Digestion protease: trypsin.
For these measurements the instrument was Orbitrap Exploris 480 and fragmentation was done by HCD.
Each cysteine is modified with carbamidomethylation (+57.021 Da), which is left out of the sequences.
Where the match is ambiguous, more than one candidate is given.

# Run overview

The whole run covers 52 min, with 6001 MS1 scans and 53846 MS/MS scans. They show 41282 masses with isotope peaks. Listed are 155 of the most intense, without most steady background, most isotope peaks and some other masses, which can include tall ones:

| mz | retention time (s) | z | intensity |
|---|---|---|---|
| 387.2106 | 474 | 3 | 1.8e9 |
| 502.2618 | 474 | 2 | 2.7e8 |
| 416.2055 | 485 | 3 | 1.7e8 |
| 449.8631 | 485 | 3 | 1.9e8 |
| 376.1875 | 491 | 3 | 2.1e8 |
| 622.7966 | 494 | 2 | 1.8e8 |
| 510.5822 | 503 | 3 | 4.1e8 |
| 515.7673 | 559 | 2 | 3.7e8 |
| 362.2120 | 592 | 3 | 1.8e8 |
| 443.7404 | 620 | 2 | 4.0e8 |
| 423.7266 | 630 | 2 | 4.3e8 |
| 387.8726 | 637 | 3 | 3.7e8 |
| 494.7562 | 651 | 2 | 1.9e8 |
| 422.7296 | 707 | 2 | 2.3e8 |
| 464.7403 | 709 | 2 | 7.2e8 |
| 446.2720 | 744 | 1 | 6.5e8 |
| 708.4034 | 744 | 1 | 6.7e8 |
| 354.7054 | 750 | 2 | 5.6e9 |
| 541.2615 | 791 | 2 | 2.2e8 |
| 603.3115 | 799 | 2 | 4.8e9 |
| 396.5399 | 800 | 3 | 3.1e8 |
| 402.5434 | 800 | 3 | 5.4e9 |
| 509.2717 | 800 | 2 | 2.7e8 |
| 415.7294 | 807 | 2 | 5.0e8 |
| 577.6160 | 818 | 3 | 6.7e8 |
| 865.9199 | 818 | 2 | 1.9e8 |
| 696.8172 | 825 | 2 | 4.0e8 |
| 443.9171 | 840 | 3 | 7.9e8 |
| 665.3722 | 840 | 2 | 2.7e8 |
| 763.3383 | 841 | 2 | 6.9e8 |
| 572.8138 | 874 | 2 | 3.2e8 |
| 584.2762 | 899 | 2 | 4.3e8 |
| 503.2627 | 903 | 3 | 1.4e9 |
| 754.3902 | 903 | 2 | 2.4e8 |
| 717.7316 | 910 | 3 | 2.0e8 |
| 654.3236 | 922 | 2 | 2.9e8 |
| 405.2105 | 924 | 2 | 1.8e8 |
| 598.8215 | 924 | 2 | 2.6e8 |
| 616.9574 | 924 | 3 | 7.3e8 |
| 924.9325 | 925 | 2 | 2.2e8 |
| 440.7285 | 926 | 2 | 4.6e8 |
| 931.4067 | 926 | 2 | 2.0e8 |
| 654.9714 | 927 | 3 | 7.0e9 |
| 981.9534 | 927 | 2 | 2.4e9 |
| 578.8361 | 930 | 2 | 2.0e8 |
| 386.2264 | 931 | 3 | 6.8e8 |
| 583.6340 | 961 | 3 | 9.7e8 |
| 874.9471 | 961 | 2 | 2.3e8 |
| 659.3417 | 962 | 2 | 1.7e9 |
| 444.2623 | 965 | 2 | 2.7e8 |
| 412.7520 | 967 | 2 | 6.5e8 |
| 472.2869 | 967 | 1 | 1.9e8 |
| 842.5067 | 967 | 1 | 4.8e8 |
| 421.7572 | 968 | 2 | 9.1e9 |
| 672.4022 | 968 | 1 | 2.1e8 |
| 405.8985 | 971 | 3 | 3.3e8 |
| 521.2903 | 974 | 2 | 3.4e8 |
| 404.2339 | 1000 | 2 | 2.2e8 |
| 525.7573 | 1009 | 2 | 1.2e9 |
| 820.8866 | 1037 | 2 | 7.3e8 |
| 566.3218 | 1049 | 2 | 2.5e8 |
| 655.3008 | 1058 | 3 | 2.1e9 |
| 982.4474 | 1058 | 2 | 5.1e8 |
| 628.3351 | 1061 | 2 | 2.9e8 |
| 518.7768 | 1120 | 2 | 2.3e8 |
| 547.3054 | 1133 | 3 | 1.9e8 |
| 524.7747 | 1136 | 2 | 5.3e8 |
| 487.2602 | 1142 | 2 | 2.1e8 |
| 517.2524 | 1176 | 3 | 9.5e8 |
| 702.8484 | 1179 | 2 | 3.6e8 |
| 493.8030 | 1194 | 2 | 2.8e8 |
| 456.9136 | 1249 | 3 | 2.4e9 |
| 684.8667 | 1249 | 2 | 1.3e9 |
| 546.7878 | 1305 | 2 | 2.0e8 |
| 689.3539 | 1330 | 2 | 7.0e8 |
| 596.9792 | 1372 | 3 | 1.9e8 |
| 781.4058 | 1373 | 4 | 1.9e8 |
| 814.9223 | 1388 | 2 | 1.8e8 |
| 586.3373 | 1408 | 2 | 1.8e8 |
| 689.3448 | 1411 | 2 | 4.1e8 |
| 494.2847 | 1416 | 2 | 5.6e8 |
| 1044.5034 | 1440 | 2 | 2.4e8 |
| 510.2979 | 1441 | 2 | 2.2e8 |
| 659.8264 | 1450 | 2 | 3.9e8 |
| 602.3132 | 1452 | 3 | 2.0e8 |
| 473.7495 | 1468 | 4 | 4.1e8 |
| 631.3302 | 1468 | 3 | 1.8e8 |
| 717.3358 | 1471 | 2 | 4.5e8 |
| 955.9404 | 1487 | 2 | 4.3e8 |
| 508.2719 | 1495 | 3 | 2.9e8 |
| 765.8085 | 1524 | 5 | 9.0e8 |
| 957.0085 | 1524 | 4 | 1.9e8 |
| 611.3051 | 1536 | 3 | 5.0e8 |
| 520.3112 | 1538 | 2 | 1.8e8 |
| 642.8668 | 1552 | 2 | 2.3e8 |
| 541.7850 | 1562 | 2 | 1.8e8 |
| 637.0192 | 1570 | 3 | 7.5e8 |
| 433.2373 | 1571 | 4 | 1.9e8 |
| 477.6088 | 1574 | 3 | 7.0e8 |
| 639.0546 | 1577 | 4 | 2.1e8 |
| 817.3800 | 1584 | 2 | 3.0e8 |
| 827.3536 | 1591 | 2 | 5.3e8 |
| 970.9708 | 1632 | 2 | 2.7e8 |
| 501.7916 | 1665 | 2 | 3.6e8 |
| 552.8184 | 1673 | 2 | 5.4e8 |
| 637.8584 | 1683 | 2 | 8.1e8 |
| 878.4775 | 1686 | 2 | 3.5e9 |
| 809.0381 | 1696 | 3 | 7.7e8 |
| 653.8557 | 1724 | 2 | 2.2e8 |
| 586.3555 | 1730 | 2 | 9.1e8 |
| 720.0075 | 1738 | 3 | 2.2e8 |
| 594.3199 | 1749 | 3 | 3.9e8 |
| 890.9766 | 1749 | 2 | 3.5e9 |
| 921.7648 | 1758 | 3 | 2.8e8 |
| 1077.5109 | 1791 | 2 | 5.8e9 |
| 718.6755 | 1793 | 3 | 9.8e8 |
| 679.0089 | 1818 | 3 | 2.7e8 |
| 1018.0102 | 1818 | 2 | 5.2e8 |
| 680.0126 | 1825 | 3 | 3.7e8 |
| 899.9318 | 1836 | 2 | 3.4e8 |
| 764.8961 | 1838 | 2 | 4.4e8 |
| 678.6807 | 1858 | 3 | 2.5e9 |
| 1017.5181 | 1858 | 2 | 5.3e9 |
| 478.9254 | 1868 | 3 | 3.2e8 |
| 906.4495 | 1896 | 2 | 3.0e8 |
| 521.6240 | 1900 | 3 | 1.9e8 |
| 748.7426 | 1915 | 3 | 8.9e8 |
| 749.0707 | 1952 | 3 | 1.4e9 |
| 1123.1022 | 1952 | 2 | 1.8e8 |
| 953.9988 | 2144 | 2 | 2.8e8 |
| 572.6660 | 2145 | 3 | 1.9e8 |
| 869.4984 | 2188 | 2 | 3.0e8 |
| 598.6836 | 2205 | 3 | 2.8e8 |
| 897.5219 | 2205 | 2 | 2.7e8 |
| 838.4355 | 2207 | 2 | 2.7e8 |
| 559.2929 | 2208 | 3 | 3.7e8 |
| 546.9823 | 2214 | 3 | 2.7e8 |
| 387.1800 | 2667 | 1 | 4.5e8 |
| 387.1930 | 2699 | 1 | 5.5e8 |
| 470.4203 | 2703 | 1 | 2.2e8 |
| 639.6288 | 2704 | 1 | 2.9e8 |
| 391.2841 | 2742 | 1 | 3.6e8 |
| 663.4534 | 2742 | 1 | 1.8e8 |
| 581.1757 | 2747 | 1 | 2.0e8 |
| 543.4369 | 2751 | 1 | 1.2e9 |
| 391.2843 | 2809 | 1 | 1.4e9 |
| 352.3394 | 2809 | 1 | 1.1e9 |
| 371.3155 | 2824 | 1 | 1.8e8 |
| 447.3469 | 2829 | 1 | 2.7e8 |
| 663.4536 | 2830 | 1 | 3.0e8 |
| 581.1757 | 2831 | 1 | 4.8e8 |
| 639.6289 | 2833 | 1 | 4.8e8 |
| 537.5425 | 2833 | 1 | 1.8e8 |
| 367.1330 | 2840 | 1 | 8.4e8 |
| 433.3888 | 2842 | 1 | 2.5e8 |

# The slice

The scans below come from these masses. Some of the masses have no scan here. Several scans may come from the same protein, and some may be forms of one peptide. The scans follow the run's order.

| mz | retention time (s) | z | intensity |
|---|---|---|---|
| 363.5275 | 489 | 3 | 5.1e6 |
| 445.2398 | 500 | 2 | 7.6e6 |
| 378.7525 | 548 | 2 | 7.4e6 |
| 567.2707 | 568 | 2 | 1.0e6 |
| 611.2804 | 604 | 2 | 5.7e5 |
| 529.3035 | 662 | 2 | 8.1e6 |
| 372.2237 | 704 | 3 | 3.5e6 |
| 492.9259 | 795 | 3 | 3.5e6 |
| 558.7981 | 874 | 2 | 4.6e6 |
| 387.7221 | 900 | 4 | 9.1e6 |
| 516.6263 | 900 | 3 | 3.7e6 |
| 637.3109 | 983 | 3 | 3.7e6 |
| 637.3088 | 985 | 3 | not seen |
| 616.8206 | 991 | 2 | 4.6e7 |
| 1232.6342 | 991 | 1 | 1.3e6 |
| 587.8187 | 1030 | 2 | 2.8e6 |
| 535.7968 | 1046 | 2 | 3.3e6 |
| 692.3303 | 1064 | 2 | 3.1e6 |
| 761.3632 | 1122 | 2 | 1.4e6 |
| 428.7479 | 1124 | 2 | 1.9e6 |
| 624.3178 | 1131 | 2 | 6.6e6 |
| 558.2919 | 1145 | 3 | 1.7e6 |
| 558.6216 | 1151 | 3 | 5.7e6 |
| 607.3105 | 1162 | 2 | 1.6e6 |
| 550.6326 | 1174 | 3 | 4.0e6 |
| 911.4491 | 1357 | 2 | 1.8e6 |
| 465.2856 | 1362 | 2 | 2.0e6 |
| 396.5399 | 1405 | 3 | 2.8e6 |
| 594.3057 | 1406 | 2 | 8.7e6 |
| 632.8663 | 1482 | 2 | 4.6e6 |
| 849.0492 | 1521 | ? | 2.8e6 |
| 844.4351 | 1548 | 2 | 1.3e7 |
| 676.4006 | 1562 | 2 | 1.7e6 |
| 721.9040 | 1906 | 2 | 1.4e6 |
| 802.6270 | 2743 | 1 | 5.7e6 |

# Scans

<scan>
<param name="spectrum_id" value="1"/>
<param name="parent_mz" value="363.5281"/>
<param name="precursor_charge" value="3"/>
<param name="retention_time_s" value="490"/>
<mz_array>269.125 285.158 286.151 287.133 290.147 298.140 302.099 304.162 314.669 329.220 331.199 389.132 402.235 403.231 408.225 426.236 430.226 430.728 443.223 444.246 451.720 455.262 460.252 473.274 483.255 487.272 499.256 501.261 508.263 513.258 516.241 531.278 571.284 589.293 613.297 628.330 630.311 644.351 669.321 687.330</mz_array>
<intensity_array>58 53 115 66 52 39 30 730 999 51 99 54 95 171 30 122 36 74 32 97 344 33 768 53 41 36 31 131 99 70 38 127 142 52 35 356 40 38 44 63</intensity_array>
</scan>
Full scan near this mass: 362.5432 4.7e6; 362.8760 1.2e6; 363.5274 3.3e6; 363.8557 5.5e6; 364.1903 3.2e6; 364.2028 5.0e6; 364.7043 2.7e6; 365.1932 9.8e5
Suggested sequence: KISNGEGVER, 95%
Annotated peaks: 286.151 -> y2-H2O, 287.133 -> y2-NH3, 304.162 -> y2, 329.220 -> b3, 403.231 -> y3, 426.236 -> b4-NH3, 443.223 -> y4-NH3, 460.252 -> y4, 483.255 -> b5-NH3, 571.284 -> y5-H2O, 589.293 -> y5, 669.321 -> b7-NH3

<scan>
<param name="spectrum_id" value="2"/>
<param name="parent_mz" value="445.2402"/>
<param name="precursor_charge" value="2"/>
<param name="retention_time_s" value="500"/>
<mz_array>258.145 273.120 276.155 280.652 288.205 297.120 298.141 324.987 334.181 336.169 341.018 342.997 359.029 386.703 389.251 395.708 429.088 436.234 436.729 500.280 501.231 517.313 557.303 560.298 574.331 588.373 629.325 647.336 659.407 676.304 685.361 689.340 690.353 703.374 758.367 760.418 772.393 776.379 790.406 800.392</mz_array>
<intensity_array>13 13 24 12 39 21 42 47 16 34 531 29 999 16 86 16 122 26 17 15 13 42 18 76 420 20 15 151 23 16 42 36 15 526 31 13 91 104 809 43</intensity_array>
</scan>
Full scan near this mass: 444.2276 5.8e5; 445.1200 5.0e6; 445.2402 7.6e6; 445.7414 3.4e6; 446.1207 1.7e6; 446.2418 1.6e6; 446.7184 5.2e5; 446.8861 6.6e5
Suggested sequence: VSEGQTIR, 99%
Annotated peaks: 288.205 -> y2, 298.141 -> b3-H2O, 386.703 -> y7-H2O²⁺, 389.251 -> y3, 395.708 -> y7²⁺, 436.234 -> p-H2O²⁺, 436.729 -> p-NH3²⁺, 500.280 -> y4-NH3, 501.231 -> b5, 517.313 -> y4, 557.303 -> y5-NH3, 574.331 -> y5, 685.361 -> y6-H2O, 703.374 -> y6, 772.393 -> y7-H2O, 790.406 -> y7

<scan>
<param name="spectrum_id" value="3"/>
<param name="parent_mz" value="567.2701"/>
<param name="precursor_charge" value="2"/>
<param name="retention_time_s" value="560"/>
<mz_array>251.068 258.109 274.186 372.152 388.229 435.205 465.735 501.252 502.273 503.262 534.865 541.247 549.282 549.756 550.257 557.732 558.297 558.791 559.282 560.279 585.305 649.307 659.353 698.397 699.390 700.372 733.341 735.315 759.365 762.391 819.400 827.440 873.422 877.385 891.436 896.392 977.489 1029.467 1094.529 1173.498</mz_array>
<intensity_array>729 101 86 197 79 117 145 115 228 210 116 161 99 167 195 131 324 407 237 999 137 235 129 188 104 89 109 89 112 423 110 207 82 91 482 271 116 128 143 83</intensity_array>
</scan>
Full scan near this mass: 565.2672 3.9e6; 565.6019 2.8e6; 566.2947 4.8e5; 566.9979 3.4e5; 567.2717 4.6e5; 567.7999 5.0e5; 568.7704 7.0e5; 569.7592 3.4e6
Suggested sequence: NQELM[+15.9949]NNVR, 99%
Annotated peaks: 274.186 -> y2, 372.152 -> b3, 388.229 -> y3, 501.252 -> y8-H2O²⁺, 502.273 -> y4, 585.305 -> y5-CH4SO, 649.307 -> y5, 698.397 -> y6-CH4SO, 762.391 -> y6, 827.440 -> y7-CH4SO, 873.422 -> y7-H2O, 891.436 -> y7

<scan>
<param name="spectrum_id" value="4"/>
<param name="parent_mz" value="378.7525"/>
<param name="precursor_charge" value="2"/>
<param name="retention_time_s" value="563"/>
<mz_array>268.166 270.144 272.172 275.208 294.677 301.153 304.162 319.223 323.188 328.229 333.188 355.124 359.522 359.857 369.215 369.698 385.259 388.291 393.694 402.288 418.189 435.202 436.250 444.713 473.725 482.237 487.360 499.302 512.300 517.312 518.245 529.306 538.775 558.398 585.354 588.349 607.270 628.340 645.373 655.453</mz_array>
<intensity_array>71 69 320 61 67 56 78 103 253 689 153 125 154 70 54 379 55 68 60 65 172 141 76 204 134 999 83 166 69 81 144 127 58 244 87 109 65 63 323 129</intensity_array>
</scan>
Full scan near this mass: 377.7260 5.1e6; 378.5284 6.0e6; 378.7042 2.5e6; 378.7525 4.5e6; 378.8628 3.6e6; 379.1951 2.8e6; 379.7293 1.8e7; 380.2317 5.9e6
Suggested sequence: TPAVIKK, 99%
Annotated peaks: 268.166 -> int PAV, 270.144 -> b3, 275.208 -> y2, 328.229 -> y6²⁺, 369.215 -> b4, 388.291 -> y3, 487.360 -> y4, 558.398 -> y5, 655.453 -> y6

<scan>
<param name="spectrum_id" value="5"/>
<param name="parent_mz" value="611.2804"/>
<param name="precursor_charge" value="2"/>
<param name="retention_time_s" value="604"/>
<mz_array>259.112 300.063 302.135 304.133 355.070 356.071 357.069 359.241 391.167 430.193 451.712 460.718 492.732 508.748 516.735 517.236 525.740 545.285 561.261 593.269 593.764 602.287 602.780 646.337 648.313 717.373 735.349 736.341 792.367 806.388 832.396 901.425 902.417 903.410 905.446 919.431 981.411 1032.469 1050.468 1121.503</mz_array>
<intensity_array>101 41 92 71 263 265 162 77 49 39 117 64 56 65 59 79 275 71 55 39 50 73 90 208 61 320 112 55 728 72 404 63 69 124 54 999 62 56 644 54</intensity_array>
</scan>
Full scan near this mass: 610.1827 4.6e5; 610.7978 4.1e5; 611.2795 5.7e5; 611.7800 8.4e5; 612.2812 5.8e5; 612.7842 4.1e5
Suggested sequence: SDVQGSCEAIR, 99%
Annotated peaks: 302.135 -> b3, 359.241 -> y3, 430.193 -> b4, 451.712 -> y8-H2O²⁺, 460.718 -> y8²⁺, 648.313 -> y5, 735.349 -> y6, 792.367 -> y7, 902.417 -> y8-H2O, 903.410 -> y8-NH3

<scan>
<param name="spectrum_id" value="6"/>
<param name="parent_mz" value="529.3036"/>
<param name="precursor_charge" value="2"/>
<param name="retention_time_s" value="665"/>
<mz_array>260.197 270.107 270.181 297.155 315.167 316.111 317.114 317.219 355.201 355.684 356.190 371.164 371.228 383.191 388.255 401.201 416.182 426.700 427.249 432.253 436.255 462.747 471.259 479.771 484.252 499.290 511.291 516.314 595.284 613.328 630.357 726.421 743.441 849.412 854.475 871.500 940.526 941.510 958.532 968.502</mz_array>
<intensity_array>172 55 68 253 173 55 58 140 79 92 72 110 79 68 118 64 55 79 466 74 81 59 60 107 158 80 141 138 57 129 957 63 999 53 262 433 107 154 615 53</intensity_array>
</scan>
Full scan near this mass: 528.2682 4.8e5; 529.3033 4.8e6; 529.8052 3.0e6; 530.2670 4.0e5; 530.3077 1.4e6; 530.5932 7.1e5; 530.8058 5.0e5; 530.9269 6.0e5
Suggested sequence: VSQINQQIK, 99%
Annotated peaks: 260.197 -> y2, 297.155 -> b3-H2O, 315.167 -> b3, 356.190 -> int QIN, 371.228 -> y3-NH3, 388.255 -> y3, 436.255 -> y7²⁺, 471.259 -> y8-NH3²⁺, 479.771 -> y8²⁺, 484.252 -> int QINQ, 499.290 -> y4-NH3, 516.314 -> y4, 613.328 -> y5-NH3, 630.357 -> y5, 726.421 -> y6-NH3, 743.441 -> y6, 854.475 -> y7-NH3, 871.500 -> y7, 940.526 -> y8-H2O, 941.510 -> y8-NH3, 958.532 -> y8

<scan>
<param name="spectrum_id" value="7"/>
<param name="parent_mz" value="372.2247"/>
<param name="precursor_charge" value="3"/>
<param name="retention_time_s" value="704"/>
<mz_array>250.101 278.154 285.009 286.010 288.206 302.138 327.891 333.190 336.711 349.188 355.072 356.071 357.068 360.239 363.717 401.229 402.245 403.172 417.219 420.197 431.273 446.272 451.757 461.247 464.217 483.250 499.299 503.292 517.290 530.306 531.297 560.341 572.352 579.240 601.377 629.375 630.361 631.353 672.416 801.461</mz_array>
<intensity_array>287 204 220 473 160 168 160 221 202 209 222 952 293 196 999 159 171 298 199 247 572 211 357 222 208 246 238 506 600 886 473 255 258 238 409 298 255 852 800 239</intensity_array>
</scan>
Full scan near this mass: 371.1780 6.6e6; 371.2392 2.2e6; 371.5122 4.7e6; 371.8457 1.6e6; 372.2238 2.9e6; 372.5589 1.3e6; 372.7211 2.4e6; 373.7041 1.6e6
Suggested sequence: VLTEAAVAGKR, 99%
Annotated peaks: 336.711 -> y7²⁺, 360.239 -> y3, 401.229 -> y8²⁺, 431.273 -> y4, 451.757 -> y9²⁺, 499.299 -> y10-H2O²⁺, 601.377 -> y6, 672.416 -> y7, 801.461 -> y8
Likely also present: QHPGIDDAMK, 3+, precursor 371.18. Ions: 278.154 -> y2, 349.188 -> y3, 420.197 -> b4, 464.217 -> y4, 579.240 -> y5

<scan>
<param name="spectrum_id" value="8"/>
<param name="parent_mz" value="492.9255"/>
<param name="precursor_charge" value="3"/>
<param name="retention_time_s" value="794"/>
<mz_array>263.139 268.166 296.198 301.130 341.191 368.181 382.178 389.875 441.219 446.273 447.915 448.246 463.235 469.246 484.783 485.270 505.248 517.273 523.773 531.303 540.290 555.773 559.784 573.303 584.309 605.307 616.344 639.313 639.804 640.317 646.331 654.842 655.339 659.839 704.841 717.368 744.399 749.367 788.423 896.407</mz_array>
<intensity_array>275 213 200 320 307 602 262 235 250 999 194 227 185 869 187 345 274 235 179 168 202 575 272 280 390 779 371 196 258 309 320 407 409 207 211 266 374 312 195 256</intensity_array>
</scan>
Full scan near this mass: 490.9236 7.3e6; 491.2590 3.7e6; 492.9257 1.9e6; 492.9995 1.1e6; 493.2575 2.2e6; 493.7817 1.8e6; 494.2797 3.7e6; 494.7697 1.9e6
Suggested sequence: APVVTIM[+15.9949]GHVDHGK, 99%
Annotated peaks: 268.166 -> b3, 296.198 -> int PVV, 341.191 -> y3, 469.246 -> y13³⁺, 505.248 -> y9²⁺, 523.773 -> y10-CH4SO²⁺, 555.773 -> y10²⁺, 559.784 -> b11-H2O²⁺, 573.303 -> y11-CH4SO²⁺, 605.307 -> y11²⁺, 646.331 -> y12-NH3²⁺, 654.842 -> y12²⁺, 655.339 -> y12²⁺ isotope, 749.367 -> y7, 896.407 -> y8

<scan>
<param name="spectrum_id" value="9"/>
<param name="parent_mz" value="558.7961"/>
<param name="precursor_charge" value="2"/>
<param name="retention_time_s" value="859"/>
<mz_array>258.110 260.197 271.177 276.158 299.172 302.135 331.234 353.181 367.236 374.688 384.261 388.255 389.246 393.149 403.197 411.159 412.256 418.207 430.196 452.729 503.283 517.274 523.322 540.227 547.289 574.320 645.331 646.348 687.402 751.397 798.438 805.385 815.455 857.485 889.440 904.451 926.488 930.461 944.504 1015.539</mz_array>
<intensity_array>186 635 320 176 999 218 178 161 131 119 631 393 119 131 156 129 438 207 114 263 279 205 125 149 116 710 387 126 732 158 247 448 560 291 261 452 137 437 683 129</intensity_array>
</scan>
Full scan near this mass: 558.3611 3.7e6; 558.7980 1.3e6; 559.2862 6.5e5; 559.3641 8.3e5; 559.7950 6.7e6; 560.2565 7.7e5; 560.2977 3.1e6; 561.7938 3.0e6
Suggested sequence: TAEQLANIEK, 99%
Annotated peaks: 276.158 -> y2, 299.172 -> int LAN, 302.135 -> b3, 389.246 -> y3, 412.256 -> int LANI, 430.196 -> b4, 503.283 -> y4, 574.320 -> y5, 687.402 -> y6, 798.438 -> y7-NH3, 815.455 -> y7, 926.488 -> y8-H2O, 944.504 -> y8, 1015.539 -> y9

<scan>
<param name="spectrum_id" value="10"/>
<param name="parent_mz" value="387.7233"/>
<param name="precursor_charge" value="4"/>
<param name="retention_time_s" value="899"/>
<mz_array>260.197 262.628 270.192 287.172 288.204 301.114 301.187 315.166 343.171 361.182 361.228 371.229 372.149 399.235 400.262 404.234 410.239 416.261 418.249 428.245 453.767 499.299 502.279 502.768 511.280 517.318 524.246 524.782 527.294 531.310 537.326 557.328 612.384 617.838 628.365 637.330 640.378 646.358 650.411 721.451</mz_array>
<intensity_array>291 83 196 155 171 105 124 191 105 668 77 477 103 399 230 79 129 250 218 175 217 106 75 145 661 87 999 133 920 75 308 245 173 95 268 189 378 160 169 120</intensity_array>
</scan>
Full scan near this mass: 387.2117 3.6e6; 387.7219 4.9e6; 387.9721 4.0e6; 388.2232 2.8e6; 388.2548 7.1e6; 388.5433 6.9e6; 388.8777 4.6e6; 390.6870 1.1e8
Suggested sequence: VLTGGVDANALHRPK, 99%
Annotated peaks: 301.114 -> int DAN, 315.166 -> int TGGV, 361.228 -> y6²⁺, 371.229 -> b4, 372.149 -> int DANA, 400.262 -> y3, 410.239 -> b5-H2O, 418.249 -> y7²⁺, 428.245 -> b5, 453.767 -> y8²⁺, 502.279 -> y9-H2O²⁺, 502.768 -> y9-NH3²⁺, 511.280 -> y9²⁺, 537.326 -> y4, 617.838 -> y12²⁺, 650.411 -> y5, 721.451 -> y6
Likely also present: RLEQLYEGR, 3+, precursor 388.54. Ions: 270.192 -> b2, 361.182 -> y3, 399.235 -> b3, 524.246 -> y4, 527.294 -> b4, 637.330 -> y5, 640.378 -> b5

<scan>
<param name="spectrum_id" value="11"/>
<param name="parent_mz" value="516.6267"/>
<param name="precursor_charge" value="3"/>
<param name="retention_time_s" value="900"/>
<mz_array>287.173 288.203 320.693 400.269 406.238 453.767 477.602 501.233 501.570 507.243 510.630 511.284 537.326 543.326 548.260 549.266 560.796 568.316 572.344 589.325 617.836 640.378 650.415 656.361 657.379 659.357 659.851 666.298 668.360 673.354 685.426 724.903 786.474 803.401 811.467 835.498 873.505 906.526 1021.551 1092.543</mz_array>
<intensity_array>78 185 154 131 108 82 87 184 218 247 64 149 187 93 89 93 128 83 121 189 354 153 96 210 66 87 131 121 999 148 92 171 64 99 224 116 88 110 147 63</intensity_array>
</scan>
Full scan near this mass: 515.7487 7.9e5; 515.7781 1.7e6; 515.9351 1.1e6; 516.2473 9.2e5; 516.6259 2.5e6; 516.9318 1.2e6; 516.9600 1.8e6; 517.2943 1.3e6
Same neutral mass as scan 10, at another charge and at about the same time. Shared peaks include scan 10's y3, y4, y5, y8²⁺, y9²⁺ and y12²⁺.
Suggested sequence: VLTGGVDANALHRPK, 99%
Annotated peaks: 400.269 -> y3, 453.767 -> y8²⁺, 511.284 -> y9²⁺, 537.326 -> y4, 589.325 -> y11²⁺, 617.836 -> y12²⁺, 650.415 -> y5, 659.357 -> y13-H2O²⁺, 659.851 -> y13-NH3²⁺, 668.360 -> y13²⁺, 724.903 -> y14²⁺, 906.526 -> y8, 1021.551 -> y9
Likely also present: TGSTLALSGPK, 2+, precursor 516.29. Ions: 572.344 -> y6, 685.426 -> y7, 786.474 -> y8, 873.505 -> y9

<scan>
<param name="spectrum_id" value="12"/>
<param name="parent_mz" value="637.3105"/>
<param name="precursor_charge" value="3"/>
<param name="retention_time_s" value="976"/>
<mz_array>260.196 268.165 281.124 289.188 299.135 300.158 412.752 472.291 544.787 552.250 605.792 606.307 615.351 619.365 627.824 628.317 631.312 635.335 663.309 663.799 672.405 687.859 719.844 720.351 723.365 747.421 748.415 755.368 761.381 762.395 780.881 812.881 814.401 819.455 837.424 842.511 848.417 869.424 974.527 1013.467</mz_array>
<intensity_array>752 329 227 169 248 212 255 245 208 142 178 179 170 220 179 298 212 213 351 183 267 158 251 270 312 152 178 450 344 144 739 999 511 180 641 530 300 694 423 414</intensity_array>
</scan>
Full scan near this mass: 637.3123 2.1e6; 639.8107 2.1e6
Suggested sequence: ATLDALDSM[+15.9949]KSPEM[+15.9949]VAAK, 99%
Annotated peaks: 268.165 -> b3-H2O, 289.188 -> y3, 300.158 -> int LDA, 605.792 -> y11²⁺, 631.312 -> p-H2O³⁺, 663.309 -> y12²⁺, 719.844 -> y13²⁺, 720.351 -> y13²⁺ isotope, 723.365 -> y14-CH4SO²⁺, 755.368 -> y14²⁺, 761.381 -> y7, 780.881 -> y15-CH4SO²⁺, 812.881 -> y15²⁺, 837.424 -> y16-CH4SO²⁺, 848.417 -> y8, 869.424 -> y16²⁺

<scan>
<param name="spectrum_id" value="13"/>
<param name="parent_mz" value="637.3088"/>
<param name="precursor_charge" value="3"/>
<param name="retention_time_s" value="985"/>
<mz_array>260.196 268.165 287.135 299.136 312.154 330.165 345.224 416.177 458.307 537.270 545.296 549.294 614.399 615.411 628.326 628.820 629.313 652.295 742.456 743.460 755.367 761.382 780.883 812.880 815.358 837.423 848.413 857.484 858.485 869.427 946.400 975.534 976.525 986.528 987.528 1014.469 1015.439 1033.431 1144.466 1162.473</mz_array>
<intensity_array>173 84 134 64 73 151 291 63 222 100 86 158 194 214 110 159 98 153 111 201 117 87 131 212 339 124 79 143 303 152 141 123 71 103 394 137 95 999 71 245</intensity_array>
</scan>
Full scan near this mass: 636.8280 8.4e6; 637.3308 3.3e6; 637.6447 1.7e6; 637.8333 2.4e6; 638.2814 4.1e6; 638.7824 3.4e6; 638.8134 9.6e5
Same precursor as scan 12 and at about the same time. The peaks in common include scan 12's y7, y8, y14²⁺, y15²⁺ and y16²⁺.
Suggested sequence: ATLDALDSM[+15.9949]KSPEM[+15.9949]VAAK, 90%
Annotated peaks: 268.165 -> b3-H2O, 755.367 -> y14²⁺, 761.382 -> y7, 780.883 -> y15-CH4SO²⁺, 812.880 -> y15²⁺, 837.423 -> y16-CH4SO²⁺, 848.413 -> y8, 869.427 -> y16²⁺, 976.525 -> y9
Likely also present: TGQEDQGVIGLR, 2+, precursor 636.83. Ions: 287.135 -> b3, 345.224 -> y3, 416.177 -> b4, 458.307 -> y4, 614.399 -> y6, 742.456 -> y7, 857.484 -> y8, 986.528 -> y9

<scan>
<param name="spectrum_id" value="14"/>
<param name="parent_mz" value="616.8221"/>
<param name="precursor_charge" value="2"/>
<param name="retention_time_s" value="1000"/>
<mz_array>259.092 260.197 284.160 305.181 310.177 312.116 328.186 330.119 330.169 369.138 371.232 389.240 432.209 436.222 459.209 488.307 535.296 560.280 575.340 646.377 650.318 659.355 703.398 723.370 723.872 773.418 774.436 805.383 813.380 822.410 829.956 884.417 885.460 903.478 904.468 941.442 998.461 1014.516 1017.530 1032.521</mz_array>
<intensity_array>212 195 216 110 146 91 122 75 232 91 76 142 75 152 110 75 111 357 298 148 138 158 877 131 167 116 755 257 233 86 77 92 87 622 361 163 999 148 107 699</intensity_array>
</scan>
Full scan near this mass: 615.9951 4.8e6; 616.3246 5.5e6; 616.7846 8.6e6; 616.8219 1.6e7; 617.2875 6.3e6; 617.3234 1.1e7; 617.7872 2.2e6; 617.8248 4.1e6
Suggested sequence: SLEEAGASVEIK, 99%
Annotated peaks: 259.092 -> int EE, 260.197 -> y2, 330.169 -> b3, 371.232 -> y3-H2O, 389.240 -> y3, 459.209 -> b4, 488.307 -> y4, 575.340 -> y5, 646.377 -> y6, 703.398 -> y7, 774.436 -> y8, 885.460 -> y9-H2O, 903.478 -> y9, 1014.516 -> y10-H2O, 1032.521 -> y10
Likely also present: AYGGAYDVMASK, 2+, precursor 616.78. Ions: 305.181 -> y3, 436.222 -> y4, 650.318 -> y6, 813.380 -> y7, 884.417 -> y8, 941.442 -> y9, 998.461 -> y10

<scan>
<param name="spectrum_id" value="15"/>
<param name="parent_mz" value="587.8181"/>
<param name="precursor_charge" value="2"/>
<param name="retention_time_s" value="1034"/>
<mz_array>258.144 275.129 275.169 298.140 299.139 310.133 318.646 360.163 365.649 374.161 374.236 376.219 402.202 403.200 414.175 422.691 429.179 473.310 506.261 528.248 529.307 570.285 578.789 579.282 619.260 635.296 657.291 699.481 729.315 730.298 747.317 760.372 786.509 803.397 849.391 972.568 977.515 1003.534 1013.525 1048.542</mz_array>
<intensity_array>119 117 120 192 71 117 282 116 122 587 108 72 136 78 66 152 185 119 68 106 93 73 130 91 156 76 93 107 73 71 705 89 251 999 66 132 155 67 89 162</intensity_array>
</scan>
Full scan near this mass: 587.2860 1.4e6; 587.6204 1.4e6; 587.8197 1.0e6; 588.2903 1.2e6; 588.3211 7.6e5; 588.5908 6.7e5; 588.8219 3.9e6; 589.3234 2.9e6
Suggested sequence: DSGESIIVVQK, 90%
Annotated peaks: 258.144 -> y2-NH3, 275.169 -> y2, 374.236 -> y3, 473.310 -> y4, 699.481 -> y6, 786.509 -> y7, 972.568 -> y9
Likely also present: HHETNQPIPAEMVEK, 3+, precursor 587.29. Ions: 506.261 -> y4, 619.260 -> b5, 747.317 -> b6, 803.397 -> y7

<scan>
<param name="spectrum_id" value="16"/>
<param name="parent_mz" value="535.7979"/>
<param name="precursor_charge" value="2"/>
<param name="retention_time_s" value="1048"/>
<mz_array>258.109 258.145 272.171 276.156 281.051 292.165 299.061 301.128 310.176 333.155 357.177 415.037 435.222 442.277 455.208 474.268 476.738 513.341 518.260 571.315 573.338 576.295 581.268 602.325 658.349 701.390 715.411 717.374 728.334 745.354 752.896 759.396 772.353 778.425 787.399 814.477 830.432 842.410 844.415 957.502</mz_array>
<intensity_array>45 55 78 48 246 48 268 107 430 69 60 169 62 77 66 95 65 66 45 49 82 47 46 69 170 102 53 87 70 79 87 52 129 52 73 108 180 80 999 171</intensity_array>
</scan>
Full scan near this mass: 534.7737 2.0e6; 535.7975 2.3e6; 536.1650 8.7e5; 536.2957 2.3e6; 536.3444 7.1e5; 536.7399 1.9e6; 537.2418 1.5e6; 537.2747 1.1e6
Suggested sequence: ILGESEGLPR, 99%
Annotated peaks: 272.171 -> y2, 442.277 -> y4, 571.315 -> y5, 658.349 -> y6, 787.399 -> y7, 844.415 -> y8, 957.502 -> y9
Likely also present: EQIQVALDR, 2+, precursor 536.29. Ions: 258.109 -> b2, 474.268 -> y4, 573.338 -> y5, 701.390 -> y6, 814.477 -> y7

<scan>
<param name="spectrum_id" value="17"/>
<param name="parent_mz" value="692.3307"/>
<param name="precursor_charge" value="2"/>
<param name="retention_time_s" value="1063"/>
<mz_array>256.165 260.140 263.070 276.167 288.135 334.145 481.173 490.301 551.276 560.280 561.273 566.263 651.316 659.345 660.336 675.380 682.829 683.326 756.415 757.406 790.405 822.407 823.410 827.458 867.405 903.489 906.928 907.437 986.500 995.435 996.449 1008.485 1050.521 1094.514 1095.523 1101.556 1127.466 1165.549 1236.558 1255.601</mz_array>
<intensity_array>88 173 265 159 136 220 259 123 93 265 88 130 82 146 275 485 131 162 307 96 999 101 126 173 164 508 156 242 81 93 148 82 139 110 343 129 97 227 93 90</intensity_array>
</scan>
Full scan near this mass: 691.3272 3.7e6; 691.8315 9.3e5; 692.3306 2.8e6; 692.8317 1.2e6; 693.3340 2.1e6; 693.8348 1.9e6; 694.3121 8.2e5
Suggested sequence: FADM[+15.9949]IDGQTITR, 99%
Annotated peaks: 263.070 -> int DM[+15.9949], 276.167 -> y2, 334.145 -> b3, 481.173 -> b4, 490.301 -> y4, 660.336 -> p-CH4SO²⁺, 675.380 -> y6, 683.326 -> p-H2O²⁺, 790.405 -> y7, 903.489 -> y8, 1050.521 -> y9, 1101.556 -> y10-CH4SO, 1165.549 -> y10

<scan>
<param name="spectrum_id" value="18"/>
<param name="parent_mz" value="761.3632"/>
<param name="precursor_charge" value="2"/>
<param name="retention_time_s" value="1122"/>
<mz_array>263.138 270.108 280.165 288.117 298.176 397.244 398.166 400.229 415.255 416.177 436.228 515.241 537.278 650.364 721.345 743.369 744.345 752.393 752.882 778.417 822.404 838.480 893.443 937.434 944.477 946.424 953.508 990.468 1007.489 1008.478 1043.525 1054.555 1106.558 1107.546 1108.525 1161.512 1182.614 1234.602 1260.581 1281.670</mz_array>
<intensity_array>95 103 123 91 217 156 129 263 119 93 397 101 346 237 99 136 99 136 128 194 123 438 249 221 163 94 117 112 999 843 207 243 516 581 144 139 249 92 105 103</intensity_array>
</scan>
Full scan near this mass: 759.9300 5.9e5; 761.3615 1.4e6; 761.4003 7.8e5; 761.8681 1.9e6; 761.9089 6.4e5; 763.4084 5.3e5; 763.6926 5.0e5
Suggested sequence: GETQVNDQLTGFGR, 90%
Annotated peaks: 270.108 -> b3-H2O, 288.117 -> b3, 398.166 -> b4-H2O, 416.177 -> b4, 436.228 -> y4, 515.241 -> b5, 537.278 -> y5, 650.364 -> y6, 778.417 -> y7, 893.443 -> y8, 990.468 -> y9-NH3, 1007.489 -> y9, 1106.558 -> y10, 1234.602 -> y11

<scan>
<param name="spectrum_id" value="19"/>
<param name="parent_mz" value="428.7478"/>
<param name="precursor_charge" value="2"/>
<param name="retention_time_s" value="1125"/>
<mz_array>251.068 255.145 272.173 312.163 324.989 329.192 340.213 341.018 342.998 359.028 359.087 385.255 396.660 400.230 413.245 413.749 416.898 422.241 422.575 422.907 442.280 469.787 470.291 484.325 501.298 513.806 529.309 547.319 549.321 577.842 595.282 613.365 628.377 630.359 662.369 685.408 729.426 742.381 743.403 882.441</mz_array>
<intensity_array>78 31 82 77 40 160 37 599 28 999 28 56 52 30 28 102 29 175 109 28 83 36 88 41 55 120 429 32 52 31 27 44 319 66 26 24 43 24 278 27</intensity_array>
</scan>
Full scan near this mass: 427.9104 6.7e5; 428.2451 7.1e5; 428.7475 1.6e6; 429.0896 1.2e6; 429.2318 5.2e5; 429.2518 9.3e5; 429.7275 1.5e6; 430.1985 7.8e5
Suggested sequence: IDVSLPGR, 95%
Annotated peaks: 312.163 -> y3-NH3, 329.192 -> y3, 442.280 -> y4, 529.309 -> y5, 628.377 -> y6, 743.403 -> y7

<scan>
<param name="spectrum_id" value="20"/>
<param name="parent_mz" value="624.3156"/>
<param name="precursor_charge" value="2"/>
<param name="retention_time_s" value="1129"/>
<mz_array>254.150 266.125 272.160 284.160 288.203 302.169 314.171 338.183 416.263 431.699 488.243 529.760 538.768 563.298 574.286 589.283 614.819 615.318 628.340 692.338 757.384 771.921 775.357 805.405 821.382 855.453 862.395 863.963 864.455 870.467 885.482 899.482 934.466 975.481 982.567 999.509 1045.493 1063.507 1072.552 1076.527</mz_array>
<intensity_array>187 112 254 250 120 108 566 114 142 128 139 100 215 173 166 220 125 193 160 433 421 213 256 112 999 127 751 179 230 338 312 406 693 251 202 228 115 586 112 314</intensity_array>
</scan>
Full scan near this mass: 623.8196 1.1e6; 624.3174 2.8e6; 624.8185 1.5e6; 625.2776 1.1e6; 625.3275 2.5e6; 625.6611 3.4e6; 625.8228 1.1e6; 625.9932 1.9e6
Suggested sequence: ALEIEEM[+15.9949]QLR, 99%
Annotated peaks: 288.203 -> y2, 314.171 -> b3, 416.263 -> y3, 563.298 -> y4, 615.318 -> p-H2O²⁺, 628.340 -> y5-CH4SO, 692.338 -> y5, 757.384 -> y6-CH4SO, 821.382 -> y6, 870.467 -> y7-CH4SO, 934.466 -> y7, 999.509 -> y8-CH4SO, 1045.493 -> y8-H2O, 1063.507 -> y8
Likely also present: VATLSWNHYR, 2+, precursor 623.82. Ions: 272.160 -> b3, 338.183 -> y2, 589.283 -> y4, 862.395 -> y6, 975.481 -> y7, 1076.527 -> y8

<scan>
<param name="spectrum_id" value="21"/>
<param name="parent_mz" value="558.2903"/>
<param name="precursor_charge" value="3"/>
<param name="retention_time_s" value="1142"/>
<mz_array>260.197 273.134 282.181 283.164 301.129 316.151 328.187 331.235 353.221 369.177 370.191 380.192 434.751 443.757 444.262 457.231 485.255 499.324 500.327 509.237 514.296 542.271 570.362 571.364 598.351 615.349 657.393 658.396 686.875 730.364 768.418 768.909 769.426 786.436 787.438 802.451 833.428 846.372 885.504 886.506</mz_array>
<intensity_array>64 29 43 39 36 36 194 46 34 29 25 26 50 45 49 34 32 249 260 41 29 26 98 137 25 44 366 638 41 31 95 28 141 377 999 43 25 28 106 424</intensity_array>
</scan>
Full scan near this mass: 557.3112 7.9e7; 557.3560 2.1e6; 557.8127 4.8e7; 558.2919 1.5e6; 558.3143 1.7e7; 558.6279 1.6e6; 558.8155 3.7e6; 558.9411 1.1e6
Suggested sequence: HYGALQGLDKAETAAK, 90%
Annotated peaks: 273.134 -> a2, 301.129 -> b2, 542.271 -> b5, 686.875 -> y14²⁺, 833.428 -> y8
Likely also present: DLVESAPAALK, 2+, precursor 557.31. Ions: 260.197 -> y2, 328.187 -> b3, 331.235 -> y3, 457.231 -> b4, 499.324 -> y5, 570.362 -> y6, 657.393 -> y7, 786.436 -> y8, 885.504 -> y9

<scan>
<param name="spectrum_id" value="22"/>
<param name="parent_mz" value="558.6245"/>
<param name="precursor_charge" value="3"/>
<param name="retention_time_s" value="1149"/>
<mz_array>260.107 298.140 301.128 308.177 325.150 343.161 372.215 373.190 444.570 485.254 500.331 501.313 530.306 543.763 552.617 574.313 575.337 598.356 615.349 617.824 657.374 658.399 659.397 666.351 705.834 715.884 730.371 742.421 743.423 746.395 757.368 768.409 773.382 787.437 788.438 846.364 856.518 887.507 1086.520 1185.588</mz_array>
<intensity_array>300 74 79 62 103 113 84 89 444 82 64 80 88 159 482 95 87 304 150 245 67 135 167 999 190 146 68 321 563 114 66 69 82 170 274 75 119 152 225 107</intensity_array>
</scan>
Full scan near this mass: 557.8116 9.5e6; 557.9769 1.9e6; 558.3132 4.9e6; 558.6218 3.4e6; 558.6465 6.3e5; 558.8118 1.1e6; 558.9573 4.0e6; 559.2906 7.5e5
Suggested sequence: HYGALQGLDKAETAAK selected as M+1, 35%; FLPDGTIAFHGRADR selected as M+1, 20%; none of these, 45%
More than one peptide fits the precursor and some of the fragments.
Annotated peaks, assuming the first: 301.128 -> b2, 552.617 -> p-NH3³⁺, 768.409 -> y15²⁺

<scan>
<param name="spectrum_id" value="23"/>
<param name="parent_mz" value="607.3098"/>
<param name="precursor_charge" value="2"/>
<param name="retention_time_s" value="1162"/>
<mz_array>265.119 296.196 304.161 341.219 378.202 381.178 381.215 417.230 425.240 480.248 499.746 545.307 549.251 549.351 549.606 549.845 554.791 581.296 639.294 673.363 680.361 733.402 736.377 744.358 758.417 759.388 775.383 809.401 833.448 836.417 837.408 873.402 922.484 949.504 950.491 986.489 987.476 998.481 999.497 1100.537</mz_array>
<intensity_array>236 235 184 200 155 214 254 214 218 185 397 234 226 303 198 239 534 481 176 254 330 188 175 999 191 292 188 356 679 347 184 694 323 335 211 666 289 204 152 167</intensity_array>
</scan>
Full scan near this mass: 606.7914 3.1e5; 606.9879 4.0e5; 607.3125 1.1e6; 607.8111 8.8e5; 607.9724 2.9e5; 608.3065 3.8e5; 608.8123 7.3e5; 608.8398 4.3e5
Suggested sequence: LNLEYTVM[+15.9949]SK, 99%
Annotated peaks: 341.219 -> b3, 381.178 -> y3, 480.248 -> y4, 581.296 -> y5, 680.361 -> y6-CH4SO, 744.358 -> y6, 809.401 -> y7-CH4SO, 833.448 -> b7, 873.402 -> y7, 922.484 -> y8-CH4SO, 986.489 -> y8, 1100.537 -> y9

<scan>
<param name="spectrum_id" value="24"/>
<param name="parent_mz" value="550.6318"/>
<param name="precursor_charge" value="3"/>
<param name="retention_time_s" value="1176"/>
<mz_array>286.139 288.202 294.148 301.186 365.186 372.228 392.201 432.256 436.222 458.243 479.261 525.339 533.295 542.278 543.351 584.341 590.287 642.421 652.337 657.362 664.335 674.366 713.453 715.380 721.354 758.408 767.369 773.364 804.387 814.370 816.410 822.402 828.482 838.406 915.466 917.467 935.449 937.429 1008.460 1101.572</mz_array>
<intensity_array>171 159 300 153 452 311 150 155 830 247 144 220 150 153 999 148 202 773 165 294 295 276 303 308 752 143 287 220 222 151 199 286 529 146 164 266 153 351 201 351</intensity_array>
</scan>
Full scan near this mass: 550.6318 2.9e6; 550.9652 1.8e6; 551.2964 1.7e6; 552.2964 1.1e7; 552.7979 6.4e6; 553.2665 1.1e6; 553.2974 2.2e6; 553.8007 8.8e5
Suggested sequence: KLTTVVADTGDIAAM[+15.9949]K, 99%
Annotated peaks: 286.139 -> int VAD, 294.148 -> y2, 301.186 -> y3-CH4SO, 365.186 -> y3, 436.222 -> y4, 525.339 -> b5-H2O, 543.351 -> b5, 642.421 -> b6, 664.335 -> y6, 713.453 -> b7, 721.354 -> y7, 758.408 -> y8-CH4SO, 804.387 -> y8-H2O, 822.402 -> y8, 828.482 -> b8, 937.429 -> y9, 1008.460 -> y10, 1101.572 -> b11
Likely also present: AGDKLVMPADGYGVTR, 3+, precursor 550.62. Ions: 432.256 -> y4, 584.341 -> b6, 652.337 -> y6, 715.380 -> b7, 767.369 -> y7, 838.406 -> y8

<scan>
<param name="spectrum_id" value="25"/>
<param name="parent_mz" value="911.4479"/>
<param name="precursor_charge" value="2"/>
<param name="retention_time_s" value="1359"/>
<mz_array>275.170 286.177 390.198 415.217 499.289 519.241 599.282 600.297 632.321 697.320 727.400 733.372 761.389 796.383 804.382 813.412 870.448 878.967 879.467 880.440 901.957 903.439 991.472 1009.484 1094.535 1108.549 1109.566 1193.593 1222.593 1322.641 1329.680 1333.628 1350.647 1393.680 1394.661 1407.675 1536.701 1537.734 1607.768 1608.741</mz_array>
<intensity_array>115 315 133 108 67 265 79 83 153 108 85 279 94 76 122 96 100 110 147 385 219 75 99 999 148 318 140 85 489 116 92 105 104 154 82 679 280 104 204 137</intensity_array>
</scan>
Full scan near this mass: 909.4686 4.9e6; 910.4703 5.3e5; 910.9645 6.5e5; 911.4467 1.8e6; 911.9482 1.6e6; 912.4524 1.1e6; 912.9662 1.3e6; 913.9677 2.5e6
Suggested sequence: TLAEGQNVEFTIEN[+0.9840]GAK, 99%
Annotated peaks: 275.170 -> y3, 286.177 -> b3, 390.198 -> y4, 415.217 -> b4, 519.241 -> y5, 600.297 -> b6, 632.321 -> y6, 697.320 -> b7-NH3, 733.372 -> y7, 796.383 -> b8-NH3, 804.382 -> y15²⁺, 813.412 -> b8, 880.440 -> y8, 991.472 -> y9-H2O, 1009.484 -> y9, 1108.549 -> y10, 1222.593 -> y11, 1333.628 -> y12-NH3, 1350.647 -> y12, 1407.675 -> y13, 1536.701 -> y14, 1607.768 -> y15

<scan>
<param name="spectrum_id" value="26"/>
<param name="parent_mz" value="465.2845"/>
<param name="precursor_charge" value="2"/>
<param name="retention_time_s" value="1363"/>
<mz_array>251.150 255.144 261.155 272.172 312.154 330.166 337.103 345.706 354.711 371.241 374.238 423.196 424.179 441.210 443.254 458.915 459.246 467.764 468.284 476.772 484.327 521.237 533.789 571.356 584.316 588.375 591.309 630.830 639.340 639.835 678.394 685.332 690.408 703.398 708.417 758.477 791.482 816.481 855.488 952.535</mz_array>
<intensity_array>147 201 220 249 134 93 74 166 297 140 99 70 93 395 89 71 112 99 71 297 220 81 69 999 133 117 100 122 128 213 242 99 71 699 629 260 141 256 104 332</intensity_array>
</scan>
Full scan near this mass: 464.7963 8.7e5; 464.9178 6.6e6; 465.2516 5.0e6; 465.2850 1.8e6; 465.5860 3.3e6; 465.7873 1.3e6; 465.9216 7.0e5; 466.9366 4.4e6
Suggested sequence: LLDTLLNK, 90%
Annotated peaks: 261.155 -> y2, 312.154 -> int LDT-H2O, 330.166 -> int LDT, 374.238 -> y3, 443.254 -> b4, 571.356 -> y5-NH3, 588.375 -> y5, 703.398 -> y6, 816.481 -> y7
Likely also present: PQTNPFHSLVPR, 3+, precursor 464.92. Ions: 272.172 -> y2, 371.241 -> y3, 441.210 -> b4, 484.327 -> y4, 685.332 -> b6, 708.417 -> y6, 855.488 -> y7, 952.535 -> y8

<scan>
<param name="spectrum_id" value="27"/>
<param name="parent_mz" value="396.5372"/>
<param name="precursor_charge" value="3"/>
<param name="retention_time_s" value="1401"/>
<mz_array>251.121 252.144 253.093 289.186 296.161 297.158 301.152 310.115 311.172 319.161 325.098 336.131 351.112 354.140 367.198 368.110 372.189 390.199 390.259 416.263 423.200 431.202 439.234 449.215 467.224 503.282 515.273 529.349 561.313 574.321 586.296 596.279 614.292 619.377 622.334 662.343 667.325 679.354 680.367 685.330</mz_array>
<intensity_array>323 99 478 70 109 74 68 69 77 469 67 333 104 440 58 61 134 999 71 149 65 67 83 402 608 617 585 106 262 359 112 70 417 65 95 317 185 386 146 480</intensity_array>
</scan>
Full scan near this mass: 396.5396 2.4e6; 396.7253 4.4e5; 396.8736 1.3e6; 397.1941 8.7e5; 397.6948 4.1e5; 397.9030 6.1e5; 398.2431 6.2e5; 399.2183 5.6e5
Suggested sequence: DHTLFALADGK, 90%
Annotated peaks: 252.144 -> y5²⁺, 253.093 -> b2, 301.152 -> y3-H2O, 319.161 -> y3, 336.131 -> b3-H2O, 354.140 -> b3, 372.189 -> y4-H2O, 390.199 -> y4, 449.215 -> b4-H2O, 467.224 -> b4, 503.282 -> y5, 574.321 -> y6, 586.296 -> a5, 596.279 -> b5-H2O, 614.292 -> b5, 667.325 -> b6-H2O, 685.330 -> b6

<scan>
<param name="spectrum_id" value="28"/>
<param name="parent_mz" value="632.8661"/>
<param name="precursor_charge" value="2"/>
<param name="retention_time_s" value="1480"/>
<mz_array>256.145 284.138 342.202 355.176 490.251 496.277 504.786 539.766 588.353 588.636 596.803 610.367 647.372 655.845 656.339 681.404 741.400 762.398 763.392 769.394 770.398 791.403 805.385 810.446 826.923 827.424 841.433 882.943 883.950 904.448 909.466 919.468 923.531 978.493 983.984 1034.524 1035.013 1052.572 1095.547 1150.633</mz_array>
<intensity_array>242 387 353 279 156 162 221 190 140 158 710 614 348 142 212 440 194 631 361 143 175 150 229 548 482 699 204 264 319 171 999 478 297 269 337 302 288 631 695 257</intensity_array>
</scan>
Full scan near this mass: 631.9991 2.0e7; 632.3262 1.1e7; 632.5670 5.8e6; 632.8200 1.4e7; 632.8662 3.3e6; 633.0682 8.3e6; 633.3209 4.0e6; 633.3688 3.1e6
Suggested sequence: LVELEAPQLPR, 50%; IVELEAPQLPR, 50%
Leucine and isoleucine cannot be told apart here.
Annotated peaks, assuming the first: 342.202 -> b3, 610.367 -> y5, 681.404 -> y6, 810.446 -> y7, 923.531 -> y8, 1052.572 -> y9

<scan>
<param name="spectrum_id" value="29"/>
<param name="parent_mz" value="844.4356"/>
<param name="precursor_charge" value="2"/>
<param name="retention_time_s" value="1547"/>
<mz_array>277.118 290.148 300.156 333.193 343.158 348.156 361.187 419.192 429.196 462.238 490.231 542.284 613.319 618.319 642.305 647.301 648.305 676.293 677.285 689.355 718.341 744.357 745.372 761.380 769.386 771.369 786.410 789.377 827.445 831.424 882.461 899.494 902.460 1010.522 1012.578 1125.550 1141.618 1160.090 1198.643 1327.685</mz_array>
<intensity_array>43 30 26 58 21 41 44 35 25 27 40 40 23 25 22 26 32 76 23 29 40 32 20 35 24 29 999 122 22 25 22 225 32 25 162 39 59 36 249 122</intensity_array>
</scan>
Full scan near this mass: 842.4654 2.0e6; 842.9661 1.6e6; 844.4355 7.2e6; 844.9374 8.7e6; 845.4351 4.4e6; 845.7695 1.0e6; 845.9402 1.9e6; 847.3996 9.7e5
Suggested sequence: AAAFEGELIPASQIDR, 99%
Annotated peaks: 277.118 -> int FE, 290.148 -> y2, 300.156 -> int GEL, 333.193 -> a4, 348.156 -> int AFE, 361.187 -> b4, 419.192 -> int AAFE, 429.196 -> int EGEL, 462.238 -> a5, 490.231 -> b5, 618.319 -> y5, 676.293 -> b7, 689.355 -> y6, 761.380 -> a8, 769.386 -> y7-NH3, 771.369 -> b8-H2O, 786.410 -> y7, 789.377 -> b8, 882.461 -> y8-NH3, 899.494 -> y8, 902.460 -> b9, 1012.578 -> y9, 1141.618 -> y10, 1198.643 -> y11, 1327.685 -> y12

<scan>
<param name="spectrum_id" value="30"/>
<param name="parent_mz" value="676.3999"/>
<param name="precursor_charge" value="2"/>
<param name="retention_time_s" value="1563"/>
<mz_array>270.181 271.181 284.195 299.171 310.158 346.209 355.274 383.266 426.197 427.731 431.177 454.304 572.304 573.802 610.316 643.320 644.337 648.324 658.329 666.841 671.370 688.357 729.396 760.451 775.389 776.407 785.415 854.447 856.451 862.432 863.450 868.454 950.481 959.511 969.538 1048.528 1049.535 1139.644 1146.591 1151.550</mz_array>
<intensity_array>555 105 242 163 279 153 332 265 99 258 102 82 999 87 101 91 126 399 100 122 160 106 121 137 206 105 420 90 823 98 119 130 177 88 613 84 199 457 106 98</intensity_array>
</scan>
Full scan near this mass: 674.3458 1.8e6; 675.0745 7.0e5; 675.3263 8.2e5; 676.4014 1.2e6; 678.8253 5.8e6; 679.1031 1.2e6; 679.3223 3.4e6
Suggested sequence: LVGLLANVPEAQK, 99%
Annotated peaks: 270.181 -> b3, 284.195 -> int GLL, 299.171 -> int LAN, 346.209 -> y3, 383.266 -> b4, 426.197 -> int PEAQ, 572.304 -> y5, 671.370 -> y6, 785.415 -> y7, 856.451 -> y8, 969.538 -> y9, 1139.644 -> y11

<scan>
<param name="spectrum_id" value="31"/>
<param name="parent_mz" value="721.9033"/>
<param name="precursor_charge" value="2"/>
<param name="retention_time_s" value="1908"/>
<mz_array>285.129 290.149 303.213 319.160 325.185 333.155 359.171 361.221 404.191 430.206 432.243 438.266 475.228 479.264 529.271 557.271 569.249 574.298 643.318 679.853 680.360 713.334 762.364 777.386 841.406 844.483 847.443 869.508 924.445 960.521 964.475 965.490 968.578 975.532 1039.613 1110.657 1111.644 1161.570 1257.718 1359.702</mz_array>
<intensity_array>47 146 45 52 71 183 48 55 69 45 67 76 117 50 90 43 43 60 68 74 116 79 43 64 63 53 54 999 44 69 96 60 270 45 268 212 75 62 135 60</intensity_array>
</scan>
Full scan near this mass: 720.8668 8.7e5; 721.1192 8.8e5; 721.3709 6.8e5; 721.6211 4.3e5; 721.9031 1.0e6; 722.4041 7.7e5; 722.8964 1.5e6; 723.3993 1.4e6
Suggested sequence: GQFAGIPLNLLGDK, 90%
Annotated peaks: 319.160 -> y3, 325.185 -> int PLN, 333.155 -> b3, 404.191 -> b4, 432.243 -> y4, 557.271 -> b6-NH3, 574.298 -> b6, 869.508 -> y8, 1039.613 -> y10, 1110.657 -> y11, 1257.718 -> y12

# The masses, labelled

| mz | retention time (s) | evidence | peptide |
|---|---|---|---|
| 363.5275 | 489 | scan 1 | KISNGEGVER |
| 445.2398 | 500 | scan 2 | VSEGQTIR |
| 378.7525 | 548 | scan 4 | TPAVIKK |
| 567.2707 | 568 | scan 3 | NQELM[+15.9949]NNVR |
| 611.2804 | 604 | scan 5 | SDVQGSCEAIR |
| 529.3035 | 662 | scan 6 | VSQINQQIK |
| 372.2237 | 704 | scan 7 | VLTEAAVAGKR |
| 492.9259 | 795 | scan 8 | APVVTIM[+15.9949]GHVDHGK |
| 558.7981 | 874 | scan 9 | TAEQLANIEK |
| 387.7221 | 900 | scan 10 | VLTGGVDANALHRPK |
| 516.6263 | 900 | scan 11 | VLTGGVDANALHRPK |
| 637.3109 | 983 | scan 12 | ATLDALDSM[+15.9949]KSPEM[+15.9949]VAAK |
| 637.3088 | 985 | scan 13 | ATLDALDSM[+15.9949]KSPEM[+15.9949]VAAK |
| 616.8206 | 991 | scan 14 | SLEEAGASVEIK |
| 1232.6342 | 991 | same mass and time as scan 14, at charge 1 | SLEEAGASVEIK |
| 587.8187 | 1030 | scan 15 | DSGESIIVVQK |
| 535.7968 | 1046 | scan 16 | ILGESEGLPR |
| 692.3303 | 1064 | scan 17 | FADM[+15.9949]IDGQTITR |
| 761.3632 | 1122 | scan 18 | GETQVNDQLTGFGR |
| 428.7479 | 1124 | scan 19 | IDVSLPGR |
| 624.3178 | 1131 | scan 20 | ALEIEEM[+15.9949]QLR |
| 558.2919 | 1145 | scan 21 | HYGALQGLDKAETAAK |
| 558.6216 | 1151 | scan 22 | HYGALQGLDKAETAAK selected as M+1 (only a guess) |
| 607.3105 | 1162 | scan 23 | LNLEYTVM[+15.9949]SK |
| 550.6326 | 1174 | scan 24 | KLTTVVADTGDIAAM[+15.9949]K |
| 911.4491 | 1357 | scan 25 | TLAEGQNVEFTIEN[+0.9840]GAK |
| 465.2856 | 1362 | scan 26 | LLDTLLNK |
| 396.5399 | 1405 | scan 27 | DHTLFALADGK |
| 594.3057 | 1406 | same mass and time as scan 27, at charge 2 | DHTLFALADGK |
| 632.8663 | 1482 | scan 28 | LVELEAPQLPR (I or L uncertain) |
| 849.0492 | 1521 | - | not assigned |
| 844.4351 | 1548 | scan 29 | AAAFEGELIPASQIDR |
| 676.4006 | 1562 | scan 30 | LVGLLANVPEAQK |
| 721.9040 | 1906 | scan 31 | GQFAGIPLNLLGDK |
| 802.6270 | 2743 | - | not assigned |